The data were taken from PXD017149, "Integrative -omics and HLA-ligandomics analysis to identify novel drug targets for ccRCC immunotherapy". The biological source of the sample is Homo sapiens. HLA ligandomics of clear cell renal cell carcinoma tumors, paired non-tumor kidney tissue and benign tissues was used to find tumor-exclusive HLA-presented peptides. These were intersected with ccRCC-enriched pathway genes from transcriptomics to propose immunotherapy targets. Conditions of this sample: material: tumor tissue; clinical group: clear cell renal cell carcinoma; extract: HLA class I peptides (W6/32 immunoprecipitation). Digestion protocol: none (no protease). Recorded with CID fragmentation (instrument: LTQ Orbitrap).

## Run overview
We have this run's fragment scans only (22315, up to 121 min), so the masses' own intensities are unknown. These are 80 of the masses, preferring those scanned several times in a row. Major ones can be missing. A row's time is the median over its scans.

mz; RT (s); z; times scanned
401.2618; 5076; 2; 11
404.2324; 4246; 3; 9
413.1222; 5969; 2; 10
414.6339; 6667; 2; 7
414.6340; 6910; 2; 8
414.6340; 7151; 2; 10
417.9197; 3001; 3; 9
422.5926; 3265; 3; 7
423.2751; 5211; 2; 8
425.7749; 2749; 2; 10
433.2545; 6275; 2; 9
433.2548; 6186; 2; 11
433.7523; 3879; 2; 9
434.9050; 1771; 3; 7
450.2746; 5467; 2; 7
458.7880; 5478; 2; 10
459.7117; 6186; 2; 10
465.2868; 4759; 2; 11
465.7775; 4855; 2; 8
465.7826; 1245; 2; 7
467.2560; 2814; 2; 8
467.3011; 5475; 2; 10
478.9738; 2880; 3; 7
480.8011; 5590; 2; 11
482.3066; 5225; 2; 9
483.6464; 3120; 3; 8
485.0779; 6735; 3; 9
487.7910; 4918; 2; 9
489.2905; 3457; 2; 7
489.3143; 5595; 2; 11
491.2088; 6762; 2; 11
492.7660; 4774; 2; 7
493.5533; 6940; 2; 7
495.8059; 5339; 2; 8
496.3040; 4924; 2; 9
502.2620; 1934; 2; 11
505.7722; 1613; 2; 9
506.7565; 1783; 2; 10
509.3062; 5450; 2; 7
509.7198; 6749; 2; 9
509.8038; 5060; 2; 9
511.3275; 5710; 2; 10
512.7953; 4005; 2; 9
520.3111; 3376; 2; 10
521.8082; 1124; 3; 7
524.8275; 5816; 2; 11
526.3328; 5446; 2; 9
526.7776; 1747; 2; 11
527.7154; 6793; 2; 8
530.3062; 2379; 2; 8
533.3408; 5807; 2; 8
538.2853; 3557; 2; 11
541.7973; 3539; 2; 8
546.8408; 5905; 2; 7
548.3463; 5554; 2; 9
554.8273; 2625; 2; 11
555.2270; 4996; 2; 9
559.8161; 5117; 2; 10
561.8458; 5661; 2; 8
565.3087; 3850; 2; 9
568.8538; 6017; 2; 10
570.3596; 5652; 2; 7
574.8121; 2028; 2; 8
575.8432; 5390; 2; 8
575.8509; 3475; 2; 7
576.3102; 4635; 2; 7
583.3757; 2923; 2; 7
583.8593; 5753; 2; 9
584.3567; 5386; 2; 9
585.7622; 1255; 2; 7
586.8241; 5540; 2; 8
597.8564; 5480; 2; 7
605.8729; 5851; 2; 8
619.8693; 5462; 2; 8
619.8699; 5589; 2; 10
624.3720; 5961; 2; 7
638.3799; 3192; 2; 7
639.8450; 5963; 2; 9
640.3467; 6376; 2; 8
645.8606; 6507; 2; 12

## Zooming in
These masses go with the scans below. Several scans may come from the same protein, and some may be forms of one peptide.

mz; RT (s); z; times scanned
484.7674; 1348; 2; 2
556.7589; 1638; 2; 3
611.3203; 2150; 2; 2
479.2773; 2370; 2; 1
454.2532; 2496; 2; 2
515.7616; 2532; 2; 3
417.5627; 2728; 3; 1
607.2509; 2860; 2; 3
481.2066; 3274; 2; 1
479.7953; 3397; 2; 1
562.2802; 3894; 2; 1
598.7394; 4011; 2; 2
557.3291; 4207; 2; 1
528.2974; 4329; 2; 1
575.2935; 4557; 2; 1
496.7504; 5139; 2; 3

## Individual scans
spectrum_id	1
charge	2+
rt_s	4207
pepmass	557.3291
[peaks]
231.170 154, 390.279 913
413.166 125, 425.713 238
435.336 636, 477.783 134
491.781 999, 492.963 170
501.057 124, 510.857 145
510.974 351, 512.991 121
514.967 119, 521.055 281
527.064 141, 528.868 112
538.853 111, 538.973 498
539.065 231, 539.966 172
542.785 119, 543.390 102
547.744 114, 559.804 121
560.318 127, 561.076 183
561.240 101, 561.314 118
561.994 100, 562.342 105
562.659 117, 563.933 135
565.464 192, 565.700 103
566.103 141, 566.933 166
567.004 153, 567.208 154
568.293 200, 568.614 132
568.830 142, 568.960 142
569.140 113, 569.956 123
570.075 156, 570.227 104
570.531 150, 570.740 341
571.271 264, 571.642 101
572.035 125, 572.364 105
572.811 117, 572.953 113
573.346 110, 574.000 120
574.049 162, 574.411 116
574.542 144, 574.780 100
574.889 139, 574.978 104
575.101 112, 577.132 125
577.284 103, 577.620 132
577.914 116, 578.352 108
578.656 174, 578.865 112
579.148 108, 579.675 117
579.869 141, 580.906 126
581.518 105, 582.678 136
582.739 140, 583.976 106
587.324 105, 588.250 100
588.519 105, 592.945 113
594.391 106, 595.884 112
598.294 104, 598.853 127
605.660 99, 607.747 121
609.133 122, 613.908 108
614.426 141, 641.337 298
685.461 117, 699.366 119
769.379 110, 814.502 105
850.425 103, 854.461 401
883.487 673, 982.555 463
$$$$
Assignment: GELEAAKALVL [0.99]
Source protein: Signal transducer and activator of transcription 6 (STAT6, P42226)
Fragment ions:
y2 +VL: 231.17
y5 +KAL: 543.39
y6 +A: 614.43
y7 +A: 685.46
y8 +E: 814.50
b6: 571.27
b7 +K: 699.37
b9 +AL: 883.49
b10 +V: 982.56
b10²⁺: 491.78

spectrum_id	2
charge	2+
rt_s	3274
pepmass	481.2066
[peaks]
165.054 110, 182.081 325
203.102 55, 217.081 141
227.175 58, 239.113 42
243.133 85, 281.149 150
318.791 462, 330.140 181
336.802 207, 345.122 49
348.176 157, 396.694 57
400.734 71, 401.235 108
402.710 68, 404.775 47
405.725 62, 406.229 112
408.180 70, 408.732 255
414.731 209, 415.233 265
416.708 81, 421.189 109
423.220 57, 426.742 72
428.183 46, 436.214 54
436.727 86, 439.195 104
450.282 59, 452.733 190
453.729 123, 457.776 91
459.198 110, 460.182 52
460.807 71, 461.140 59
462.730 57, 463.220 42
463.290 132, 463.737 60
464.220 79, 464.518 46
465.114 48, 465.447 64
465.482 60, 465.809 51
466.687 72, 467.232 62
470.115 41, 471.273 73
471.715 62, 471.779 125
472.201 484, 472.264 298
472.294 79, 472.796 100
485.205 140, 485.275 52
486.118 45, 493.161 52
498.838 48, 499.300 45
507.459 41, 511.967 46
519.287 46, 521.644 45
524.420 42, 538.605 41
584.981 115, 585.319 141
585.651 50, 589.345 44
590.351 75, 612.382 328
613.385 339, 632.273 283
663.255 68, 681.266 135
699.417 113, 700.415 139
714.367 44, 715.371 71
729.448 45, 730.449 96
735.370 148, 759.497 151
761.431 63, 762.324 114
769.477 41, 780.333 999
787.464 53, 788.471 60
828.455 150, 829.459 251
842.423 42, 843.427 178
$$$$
Assignment: GQGSFGM(ox)VY [0.99]
Source protein: Insulin receptor (INSR, P06213) (or a close relative)
Fragment ions:
y1 +Y: 182.08
y2 +V: 281.15
y3 +M(ox): 428.18
y4 +G: 485.21
y5 +F: 632.27
b4: 330.14
b7 +FGM(ox): 681.27
b8 +V: 780.33
b5-H2O: 459.20
b5-NH3: 460.18
b7-H2O: 663.26
b8-H2O: 762.32
parent-H2O²⁺: 472.20

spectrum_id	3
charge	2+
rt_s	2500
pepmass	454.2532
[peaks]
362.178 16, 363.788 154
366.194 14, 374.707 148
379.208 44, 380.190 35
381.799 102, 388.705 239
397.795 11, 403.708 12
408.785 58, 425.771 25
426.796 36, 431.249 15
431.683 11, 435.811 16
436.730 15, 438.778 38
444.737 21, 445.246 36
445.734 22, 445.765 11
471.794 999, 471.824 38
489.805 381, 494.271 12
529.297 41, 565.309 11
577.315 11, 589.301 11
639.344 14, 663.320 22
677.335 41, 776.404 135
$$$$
Assignment: IQHPSNVL [0.85]; or none of these [0.15]
Source protein: Heterogeneous nuclear ribonucleoprotein L (HNRNPL, P14866)
Fragment ions:
y5: 529.30
b3 +IQH: 379.21
b6 +PSN: 677.34
b7 +V: 776.40
b7²⁺: 388.71
b3-NH3: 362.18
b7-NH3²⁺: 380.19
parent-H2O²⁺: 445.25

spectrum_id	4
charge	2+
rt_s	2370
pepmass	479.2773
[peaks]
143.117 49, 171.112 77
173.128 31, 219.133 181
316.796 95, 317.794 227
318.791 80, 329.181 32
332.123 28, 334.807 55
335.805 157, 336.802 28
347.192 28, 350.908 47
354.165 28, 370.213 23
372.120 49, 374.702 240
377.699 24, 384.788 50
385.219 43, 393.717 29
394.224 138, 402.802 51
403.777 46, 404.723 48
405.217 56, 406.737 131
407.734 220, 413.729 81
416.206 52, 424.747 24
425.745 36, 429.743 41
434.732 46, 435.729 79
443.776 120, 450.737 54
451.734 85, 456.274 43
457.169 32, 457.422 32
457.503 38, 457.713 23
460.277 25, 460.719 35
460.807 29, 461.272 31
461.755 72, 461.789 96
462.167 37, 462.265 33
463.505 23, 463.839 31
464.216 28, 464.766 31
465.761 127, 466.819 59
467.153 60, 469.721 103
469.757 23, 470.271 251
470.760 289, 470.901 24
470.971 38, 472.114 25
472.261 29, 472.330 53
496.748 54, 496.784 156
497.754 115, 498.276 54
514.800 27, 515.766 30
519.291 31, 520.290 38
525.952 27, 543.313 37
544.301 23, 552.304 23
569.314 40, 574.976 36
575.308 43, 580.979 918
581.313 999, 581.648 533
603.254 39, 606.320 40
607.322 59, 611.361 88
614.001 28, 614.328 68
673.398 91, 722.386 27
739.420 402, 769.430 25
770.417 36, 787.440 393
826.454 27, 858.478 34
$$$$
Assignment: VANGRIQSL [0.98]
Source protein: TBC1 domain family member 1 (TBC1D1, Q86TI0)
Fragment ions:
y2 +SL: 219.13
y3 +Q: 347.19
y4 +I: 460.28
y6 +GR: 673.40
y7 +N: 787.44
y7²⁺: 394.22
y8 +A: 858.48
y8²⁺: 429.74
b2 +VA: 171.11
b5 +NGR: 498.28
b6 +I: 611.36
b7 +Q: 739.42
b7²⁺: 370.21
b8 +S: 826.45
b8²⁺: 413.73
y3-H2O: 329.18
y7-H2O: 769.43
y7-NH3: 770.42
y7-H2O²⁺: 385.22
b7-NH3: 722.39
b8-H2O²⁺: 404.72
b8-NH3²⁺: 405.22
a2: 143.12
parent-H2O²⁺: 470.27
parent-NH3²⁺: 470.76

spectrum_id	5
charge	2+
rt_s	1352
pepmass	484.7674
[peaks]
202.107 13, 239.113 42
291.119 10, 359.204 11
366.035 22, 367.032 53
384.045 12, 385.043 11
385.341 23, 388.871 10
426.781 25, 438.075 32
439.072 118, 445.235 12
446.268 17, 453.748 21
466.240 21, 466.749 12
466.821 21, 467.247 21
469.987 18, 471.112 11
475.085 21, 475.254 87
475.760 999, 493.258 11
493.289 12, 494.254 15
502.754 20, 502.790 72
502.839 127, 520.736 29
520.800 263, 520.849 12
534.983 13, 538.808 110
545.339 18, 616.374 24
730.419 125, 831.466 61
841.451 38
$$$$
Assignment: HTNAVATVR [0.98]
Source protein: Pleiotropic regulator 1 (PLRG1, O43660)
Fragment ions:
y4: 446.27
y5 +V: 545.34
y6 +A: 616.37
y7 +N: 730.42
y8 +T: 831.47
b2 +HT: 239.11
parent-H2O²⁺: 475.76

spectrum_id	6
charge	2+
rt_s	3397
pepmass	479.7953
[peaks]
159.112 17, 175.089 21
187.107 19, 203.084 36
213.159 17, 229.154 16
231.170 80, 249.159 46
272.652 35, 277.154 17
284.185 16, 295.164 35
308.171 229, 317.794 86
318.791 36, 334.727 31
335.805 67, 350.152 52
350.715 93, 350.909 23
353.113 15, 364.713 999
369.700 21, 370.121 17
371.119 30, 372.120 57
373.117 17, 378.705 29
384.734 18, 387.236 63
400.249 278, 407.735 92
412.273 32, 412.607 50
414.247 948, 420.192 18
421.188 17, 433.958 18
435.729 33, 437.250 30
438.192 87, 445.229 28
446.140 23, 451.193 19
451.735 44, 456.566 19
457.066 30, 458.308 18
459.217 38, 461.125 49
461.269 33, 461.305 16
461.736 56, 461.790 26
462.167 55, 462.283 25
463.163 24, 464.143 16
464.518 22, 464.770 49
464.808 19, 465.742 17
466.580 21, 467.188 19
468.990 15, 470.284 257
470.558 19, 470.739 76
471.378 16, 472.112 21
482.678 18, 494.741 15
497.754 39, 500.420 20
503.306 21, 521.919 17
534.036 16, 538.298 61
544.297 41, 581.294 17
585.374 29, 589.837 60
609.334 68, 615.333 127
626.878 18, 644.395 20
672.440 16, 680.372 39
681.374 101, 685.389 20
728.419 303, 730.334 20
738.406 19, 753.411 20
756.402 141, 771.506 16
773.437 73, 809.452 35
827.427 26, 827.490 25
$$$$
Assignment: HAVHVALVL [0.99]
Source protein: Nuclear pore complex protein Nup93 (NUP93, Q8N1F7)
Fragment ions:
y2 +VL: 231.17
b3 +HAV: 308.17
b4 +H: 445.23
b5 +V: 544.30
b5²⁺: 272.65
b6 +A: 615.33
b7 +L: 728.42
b7²⁺: 364.71
b8 +V: 827.49
b8²⁺: 414.25
y2-H2O: 213.16

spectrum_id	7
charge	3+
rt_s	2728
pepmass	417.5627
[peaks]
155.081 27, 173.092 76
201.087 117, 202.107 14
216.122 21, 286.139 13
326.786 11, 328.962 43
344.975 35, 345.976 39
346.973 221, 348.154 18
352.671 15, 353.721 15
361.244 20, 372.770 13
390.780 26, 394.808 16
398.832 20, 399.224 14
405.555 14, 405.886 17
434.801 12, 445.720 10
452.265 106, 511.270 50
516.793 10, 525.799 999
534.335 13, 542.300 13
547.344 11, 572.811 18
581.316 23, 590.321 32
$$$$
Assignment: AEFAERSVTKL [0.99]
Source protein: Tropomyosin alpha-1 chain (TPM1, P09493)
Fragment ions:
y3 +TKL: 361.24
y5 +SV: 547.34
y8²⁺ +AER: 452.27
y9²⁺ +F: 525.80
y10²⁺ +E: 590.32
b2 +AE: 201.09
b3 +F: 348.15
b6²⁺ +AER: 352.67
b8²⁺ +SV: 445.72
y9-H2O²⁺: 516.79
y10-H2O²⁺: 581.32
a2: 173.09

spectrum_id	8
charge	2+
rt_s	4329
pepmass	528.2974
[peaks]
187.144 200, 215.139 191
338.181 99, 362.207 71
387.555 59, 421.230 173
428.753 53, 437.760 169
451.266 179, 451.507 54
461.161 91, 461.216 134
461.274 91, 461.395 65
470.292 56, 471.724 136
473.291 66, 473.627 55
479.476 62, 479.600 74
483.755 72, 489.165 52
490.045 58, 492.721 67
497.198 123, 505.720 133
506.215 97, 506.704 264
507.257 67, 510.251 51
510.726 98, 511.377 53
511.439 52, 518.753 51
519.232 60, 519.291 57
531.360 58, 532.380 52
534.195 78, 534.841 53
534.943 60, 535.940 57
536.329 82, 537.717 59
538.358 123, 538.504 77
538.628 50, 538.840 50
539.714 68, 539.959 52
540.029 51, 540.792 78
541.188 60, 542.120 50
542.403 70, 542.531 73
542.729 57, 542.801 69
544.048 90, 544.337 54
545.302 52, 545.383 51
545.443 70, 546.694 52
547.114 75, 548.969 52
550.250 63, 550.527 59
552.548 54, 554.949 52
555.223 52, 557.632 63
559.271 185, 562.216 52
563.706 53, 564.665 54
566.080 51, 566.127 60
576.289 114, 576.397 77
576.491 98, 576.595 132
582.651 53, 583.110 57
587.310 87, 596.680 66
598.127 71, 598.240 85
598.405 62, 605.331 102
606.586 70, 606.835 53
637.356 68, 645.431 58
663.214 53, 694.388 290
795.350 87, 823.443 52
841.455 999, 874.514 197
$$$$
Assignment: TLFGSVIRY [0.99]
Source protein: Complement C1s subcomponent (C1S, P09871)
Fragment ions:
y2 +RY: 338.18
y3 +I: 451.27
y6 +GSV: 694.39
y7 +F: 841.46
y7²⁺: 421.23
b2 +TL: 215.14
b3 +F: 362.21
b6 +GSV: 605.33
b8 +IR: 874.51
b8²⁺: 437.76
y7-H2O: 823.44
b6-H2O: 587.31
b8-H2O²⁺: 428.75
a2: 187.14
parent-H2O²⁺: 519.29

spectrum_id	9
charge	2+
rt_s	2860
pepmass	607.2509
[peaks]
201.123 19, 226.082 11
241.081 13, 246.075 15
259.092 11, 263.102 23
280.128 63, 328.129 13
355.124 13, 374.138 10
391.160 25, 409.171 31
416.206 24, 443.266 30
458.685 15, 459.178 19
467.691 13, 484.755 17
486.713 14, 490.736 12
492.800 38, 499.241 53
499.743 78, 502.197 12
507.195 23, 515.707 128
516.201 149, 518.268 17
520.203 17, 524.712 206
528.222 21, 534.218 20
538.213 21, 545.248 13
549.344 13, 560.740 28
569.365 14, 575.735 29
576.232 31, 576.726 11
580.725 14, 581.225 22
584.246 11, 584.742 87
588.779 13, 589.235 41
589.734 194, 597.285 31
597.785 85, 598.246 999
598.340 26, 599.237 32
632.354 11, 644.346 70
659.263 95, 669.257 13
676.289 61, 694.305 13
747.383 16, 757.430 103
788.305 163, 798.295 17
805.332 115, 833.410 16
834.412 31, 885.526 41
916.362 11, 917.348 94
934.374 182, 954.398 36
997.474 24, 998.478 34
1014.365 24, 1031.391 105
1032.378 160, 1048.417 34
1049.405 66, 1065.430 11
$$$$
Assignment: QMREMEENF [0.99]
Source protein: Vimentin (VIM, P08670)
Fragment ions:
y2 +NF: 280.13
y3 +E: 409.17
y4 +E: 538.21
y5 +M: 669.26
y6 +E: 798.30
y7 +R: 954.40
b3 +QMR: 416.21
b4 +E: 545.25
b5 +M: 676.29
b6 +E: 805.33
b7 +E: 934.37
b7²⁺: 467.69
b8 +N: 1048.42
b8²⁺: 524.71
y2-NH3: 263.10
y3-H2O: 391.16
y4-H2O: 520.20
y8-H2O²⁺: 534.22
b4-NH3: 528.22
b5-NH3: 659.26
b6-NH3: 788.31
b7-H2O: 916.36
b7-NH3: 917.35
b7-H2O²⁺: 458.69
b7-NH3²⁺: 459.18
b8-NH3: 1031.39
b8-H2O²⁺: 515.71
b8-NH3²⁺: 516.20
parent-H2O²⁺: 598.25
internal EE-H2O: 241.08
internal EE: 259.09

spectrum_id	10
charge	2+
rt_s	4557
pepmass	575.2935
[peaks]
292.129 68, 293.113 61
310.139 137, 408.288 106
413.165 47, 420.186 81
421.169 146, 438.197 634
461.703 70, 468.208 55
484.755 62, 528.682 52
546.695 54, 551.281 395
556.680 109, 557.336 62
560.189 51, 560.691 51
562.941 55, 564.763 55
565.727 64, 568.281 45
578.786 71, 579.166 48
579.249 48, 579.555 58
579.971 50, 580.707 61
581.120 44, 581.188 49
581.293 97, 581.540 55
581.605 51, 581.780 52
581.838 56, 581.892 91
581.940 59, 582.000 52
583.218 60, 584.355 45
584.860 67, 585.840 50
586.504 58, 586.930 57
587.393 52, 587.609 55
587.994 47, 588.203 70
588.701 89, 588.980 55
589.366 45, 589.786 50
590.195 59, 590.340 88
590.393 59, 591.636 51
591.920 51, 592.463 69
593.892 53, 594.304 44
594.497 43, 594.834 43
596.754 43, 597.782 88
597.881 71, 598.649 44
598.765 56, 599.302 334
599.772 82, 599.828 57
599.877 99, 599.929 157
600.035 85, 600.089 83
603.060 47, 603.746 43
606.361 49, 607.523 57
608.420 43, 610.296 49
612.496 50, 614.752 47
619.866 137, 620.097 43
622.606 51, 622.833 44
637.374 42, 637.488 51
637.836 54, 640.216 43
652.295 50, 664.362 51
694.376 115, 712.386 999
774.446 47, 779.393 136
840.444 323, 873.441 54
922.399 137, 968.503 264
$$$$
Assignment: EQIDLLQQY [0.99]
Source protein: Structural maintenance of chromosomes flexible hinge domain-containing protein 1 (SMCHD1, A6NHR9)
Fragment ions:
y2 +QY: 310.14
y3 +Q: 438.20
y4 +L: 551.28
y5 +L: 664.36
y6 +D: 779.39
b5: 599.30
b6 +L: 712.39
b7 +Q: 840.44
b8 +Q: 968.50
y2-H2O: 292.13
y2-NH3: 293.11
y3-H2O: 420.19
y3-NH3: 421.17
b4-H2O: 468.21
b5-H2O: 581.29
b6-H2O: 694.38

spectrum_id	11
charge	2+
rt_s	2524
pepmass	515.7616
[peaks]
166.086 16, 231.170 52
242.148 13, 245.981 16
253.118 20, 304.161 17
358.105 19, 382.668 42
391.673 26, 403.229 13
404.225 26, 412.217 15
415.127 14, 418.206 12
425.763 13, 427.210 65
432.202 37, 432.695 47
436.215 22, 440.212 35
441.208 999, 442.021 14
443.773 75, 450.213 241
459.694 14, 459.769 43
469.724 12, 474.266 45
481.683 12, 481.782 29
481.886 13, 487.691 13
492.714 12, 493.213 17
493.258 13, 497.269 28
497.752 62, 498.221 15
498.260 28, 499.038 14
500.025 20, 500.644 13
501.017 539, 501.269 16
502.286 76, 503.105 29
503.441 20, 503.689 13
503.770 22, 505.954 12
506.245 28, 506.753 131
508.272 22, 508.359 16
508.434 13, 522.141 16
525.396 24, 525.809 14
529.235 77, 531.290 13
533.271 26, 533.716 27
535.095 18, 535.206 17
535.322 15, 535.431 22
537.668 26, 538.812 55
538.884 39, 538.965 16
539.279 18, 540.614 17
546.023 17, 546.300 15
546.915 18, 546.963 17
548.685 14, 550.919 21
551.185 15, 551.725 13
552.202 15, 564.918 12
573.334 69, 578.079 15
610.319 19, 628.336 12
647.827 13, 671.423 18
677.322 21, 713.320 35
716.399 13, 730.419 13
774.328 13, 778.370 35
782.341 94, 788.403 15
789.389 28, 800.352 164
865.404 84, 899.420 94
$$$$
Assignment: REENPSSVL [0.90]
Source protein: Glucocorticoid receptor (NR3C1, P04150)
Fragment ions:
y2 +VL: 231.17
y5 +PSS: 502.29
b4: 529.24
b6 +PS: 713.32
b7 +S: 800.35
b8 +V: 899.42
b8²⁺: 450.21
b7-H2O: 782.34
b7-H2O²⁺: 391.67
b8-H2O²⁺: 441.21
parent-H2O²⁺: 506.75

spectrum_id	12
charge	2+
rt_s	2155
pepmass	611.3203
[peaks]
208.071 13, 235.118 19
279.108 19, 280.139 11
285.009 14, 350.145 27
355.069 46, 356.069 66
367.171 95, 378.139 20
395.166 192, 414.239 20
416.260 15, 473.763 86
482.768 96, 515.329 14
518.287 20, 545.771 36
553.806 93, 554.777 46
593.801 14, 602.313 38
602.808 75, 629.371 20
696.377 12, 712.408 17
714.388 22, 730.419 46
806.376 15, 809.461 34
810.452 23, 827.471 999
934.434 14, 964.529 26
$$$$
Assignment: DAAHPTNVQRL [0.99]
Source protein: Catenin beta-1 (CTNNB1, P35222)
Fragment ions:
y3 +QRL: 416.26
y4 +V: 515.33
y5 +N: 629.37
y6 +T: 730.42
y7 +P: 827.47
y7²⁺: 414.24
y8 +H: 964.53
y8²⁺: 482.77
y9²⁺ +A: 518.29
y10²⁺ +A: 553.81
b4: 395.17
b8: 806.38
b9 +Q: 934.43
b10²⁺ +R: 545.77
y6-H2O: 712.41
y7-H2O: 809.46
y7-NH3: 810.45
y8-H2O²⁺: 473.76
a4: 367.17
parent-H2O²⁺: 602.31
parent-NH3²⁺: 602.81
internal HP: 235.12
internal AAH: 280.14
internal PTNVQR: 696.38

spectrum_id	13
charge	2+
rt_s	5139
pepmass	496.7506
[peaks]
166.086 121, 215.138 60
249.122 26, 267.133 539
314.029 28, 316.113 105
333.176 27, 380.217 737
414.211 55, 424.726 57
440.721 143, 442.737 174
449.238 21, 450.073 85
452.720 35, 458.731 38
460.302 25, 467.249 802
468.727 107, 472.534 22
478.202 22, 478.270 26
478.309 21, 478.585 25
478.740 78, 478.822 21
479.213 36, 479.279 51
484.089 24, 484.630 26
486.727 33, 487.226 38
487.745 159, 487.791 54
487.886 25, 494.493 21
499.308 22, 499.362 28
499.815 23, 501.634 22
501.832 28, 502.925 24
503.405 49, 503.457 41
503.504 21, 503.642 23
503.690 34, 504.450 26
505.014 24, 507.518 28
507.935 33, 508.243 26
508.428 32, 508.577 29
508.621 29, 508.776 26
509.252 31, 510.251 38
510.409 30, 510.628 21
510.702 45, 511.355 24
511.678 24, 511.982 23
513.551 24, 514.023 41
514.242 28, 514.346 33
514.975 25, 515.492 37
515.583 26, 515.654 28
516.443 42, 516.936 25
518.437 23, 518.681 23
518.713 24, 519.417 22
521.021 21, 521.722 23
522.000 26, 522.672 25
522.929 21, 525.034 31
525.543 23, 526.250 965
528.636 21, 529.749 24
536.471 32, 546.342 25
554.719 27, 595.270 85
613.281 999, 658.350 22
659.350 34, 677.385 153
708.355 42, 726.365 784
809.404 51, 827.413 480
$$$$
Assignment: AEDPLSITF [0.99]
Source protein: Receptor-type tyrosine-protein phosphatase kappa (PTPRK, Q15262)
Fragment ions:
y1 +F: 166.09
y2 +T: 267.13
y3 +I: 380.22
y4 +S: 467.25
y6 +PL: 677.39
b3 +AED: 316.11
b5 +PL: 526.25
b6 +S: 613.28
b7 +I: 726.37
b8 +T: 827.41
y2-H2O: 249.12
y4-H2O: 449.24
b5-H2O: 508.24
b6-H2O: 595.27
b7-H2O: 708.36
b8-H2O: 809.40
parent-H2O²⁺: 487.75
internal IT: 215.14

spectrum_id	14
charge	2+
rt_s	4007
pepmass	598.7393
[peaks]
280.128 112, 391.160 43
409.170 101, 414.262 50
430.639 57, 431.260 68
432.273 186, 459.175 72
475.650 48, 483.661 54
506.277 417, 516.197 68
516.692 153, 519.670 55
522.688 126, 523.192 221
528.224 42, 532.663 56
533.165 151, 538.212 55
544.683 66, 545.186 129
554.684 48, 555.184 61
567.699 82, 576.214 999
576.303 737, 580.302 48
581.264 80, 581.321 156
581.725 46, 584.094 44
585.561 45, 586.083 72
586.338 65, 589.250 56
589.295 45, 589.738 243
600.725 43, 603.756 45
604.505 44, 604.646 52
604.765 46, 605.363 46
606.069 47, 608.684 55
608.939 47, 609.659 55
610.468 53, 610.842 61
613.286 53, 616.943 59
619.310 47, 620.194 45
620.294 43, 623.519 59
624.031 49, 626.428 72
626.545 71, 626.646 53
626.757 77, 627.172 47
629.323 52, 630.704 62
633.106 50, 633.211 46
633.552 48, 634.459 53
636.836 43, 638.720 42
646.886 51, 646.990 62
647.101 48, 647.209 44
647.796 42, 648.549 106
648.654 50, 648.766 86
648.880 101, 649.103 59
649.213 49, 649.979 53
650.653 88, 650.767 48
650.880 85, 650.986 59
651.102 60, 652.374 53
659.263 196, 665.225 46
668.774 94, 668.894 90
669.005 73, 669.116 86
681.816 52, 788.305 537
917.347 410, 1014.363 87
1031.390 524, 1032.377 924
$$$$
Against scan 9, this peptide measures about 17.02 Da lighter. The peaks in common include that scan's y2, y3 and y4. Shifted by that mass, divided by the ion's charge: that scan's b4 to 528.22, b5 to 659.26, b6 to 788.31, b7 to 917.35, b7²⁺ to 459.18.
Assignment: (pyro)-QMREMEENF [0.99]
Source protein: Vimentin (VIM, P08670)
Fragment ions:
y2 +NF: 280.13
y3 +E: 409.17
y4 +E: 538.21
b4: 528.22
b5 +M: 659.26
b6 +E: 788.31
b7 +E: 917.35
b7²⁺: 459.18
b8 +N: 1031.39
b8²⁺: 516.20
y3-H2O: 391.16
b8-NH3: 1014.36
parent-H2O²⁺: 589.74

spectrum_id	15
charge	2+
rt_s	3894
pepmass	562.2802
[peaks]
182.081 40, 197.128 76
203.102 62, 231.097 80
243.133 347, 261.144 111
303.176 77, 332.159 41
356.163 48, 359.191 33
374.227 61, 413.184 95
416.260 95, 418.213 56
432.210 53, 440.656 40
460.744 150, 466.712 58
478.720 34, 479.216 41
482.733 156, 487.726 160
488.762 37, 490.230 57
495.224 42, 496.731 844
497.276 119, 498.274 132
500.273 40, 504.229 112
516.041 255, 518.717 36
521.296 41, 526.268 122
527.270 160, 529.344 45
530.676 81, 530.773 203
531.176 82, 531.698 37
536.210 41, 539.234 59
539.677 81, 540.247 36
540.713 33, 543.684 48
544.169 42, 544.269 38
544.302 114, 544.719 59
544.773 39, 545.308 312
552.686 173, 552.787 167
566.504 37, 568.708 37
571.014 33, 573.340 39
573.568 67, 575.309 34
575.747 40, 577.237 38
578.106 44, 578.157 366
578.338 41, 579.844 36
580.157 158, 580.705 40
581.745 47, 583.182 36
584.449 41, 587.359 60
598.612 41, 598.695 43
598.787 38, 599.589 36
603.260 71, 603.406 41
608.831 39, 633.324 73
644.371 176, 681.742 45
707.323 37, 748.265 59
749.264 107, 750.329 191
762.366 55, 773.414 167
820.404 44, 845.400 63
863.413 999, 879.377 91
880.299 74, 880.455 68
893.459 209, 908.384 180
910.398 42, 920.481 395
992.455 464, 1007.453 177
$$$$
Assignment: TEKEDFIEL [0.99]
Source protein: Glucocorticoid receptor (NR3C1, P04150)
Fragment ions:
y2 +EL: 261.14
y3 +I: 374.23
y4 +F: 521.30
y7 +KED: 893.46
b2 +TE: 231.10
b3 +K: 359.19
b5 +ED: 603.26
b6 +F: 750.33
b7 +I: 863.41
b7²⁺: 432.21
b8 +E: 992.46
b8²⁺: 496.73
y2-H2O: 243.13
b7-H2O: 845.40
b8-H2O²⁺: 487.73
a2: 203.10
Likely co-fragmented peptide: TTFEDLIQR (2+, m/z 561.79): y2 303.18, y3 416.26, b4 479.22, y4 529.34, y5 644.37, b6 707.32, y6 773.41, b7 820.40, y7 920.48

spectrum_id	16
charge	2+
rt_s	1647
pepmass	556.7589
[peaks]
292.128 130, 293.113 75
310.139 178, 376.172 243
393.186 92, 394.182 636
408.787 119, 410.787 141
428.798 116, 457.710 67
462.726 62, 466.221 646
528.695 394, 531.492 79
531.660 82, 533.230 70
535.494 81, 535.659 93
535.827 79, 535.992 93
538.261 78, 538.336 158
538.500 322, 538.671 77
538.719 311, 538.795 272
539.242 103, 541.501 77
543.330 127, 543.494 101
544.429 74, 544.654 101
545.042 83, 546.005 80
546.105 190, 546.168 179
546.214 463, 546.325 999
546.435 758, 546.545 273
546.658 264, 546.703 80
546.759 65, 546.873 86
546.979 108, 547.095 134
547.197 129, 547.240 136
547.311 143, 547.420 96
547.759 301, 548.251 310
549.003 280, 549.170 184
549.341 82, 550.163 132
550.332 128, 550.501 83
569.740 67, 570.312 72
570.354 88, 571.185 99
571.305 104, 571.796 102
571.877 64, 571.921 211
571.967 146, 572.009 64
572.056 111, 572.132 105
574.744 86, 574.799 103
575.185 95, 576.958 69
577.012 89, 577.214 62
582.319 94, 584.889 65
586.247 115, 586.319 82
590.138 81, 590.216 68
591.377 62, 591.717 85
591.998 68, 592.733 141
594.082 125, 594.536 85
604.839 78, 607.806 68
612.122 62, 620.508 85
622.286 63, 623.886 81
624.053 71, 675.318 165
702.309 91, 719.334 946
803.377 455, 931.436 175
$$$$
Assignment: HQQPPSQQY [0.99]
Source protein: Protein SSXT (SS18, Q15532)
Fragment ions:
y2 +QY: 310.14
y5 +PSQ: 622.29
y6 +P: 719.33
b3 +HQQ: 394.18
b6 +PPS: 675.32
b7 +Q: 803.38
b8 +Q: 931.44
b8²⁺: 466.22
y2-H2O: 292.13
y2-NH3: 293.11
y6-NH3: 702.31
b3-H2O: 376.17
b7-H2O²⁺: 393.19
b8-NH3²⁺: 457.71
internal PPSQQ: 538.26

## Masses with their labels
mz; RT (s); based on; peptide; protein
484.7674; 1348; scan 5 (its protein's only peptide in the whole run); HTNAVATVR; PLRG1 (rests on one peptide)
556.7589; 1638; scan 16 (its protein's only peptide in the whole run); HQQPPSQQY; SS18 (rests on one peptide)
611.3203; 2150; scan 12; DAAHPTNVQRL; CTNNB1
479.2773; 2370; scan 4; VANGRIQSL; TBC1D1
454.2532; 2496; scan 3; IQHPSNVL; HNRNPL
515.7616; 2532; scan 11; REENPSSVL; NR3C1
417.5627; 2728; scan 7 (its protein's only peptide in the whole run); AEFAERSVTKL; TPM1 (rests on one peptide)
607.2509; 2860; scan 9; QMREMEENF; VIM
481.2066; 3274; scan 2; GQGSFGM(ox)VY; INSR (or a close relative)
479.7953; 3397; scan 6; HAVHVALVL; NUP93
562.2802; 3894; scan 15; TEKEDFIEL; NR3C1
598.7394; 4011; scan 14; (pyro)-QMREMEENF; VIM
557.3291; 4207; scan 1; GELEAAKALVL; STAT6
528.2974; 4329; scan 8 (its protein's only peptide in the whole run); TLFGSVIRY; C1S (rests on one peptide)
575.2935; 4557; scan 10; EQIDLLQQY; SMCHD1
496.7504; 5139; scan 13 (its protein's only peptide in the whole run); AEDPLSITF; PTPRK (rests on one peptide)

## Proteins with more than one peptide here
- Scans 11 and 15: 2 peptides of Glucocorticoid receptor (NR3C1, P04150). These scans cover residues 11-19 and 278-286 of its 777 residues.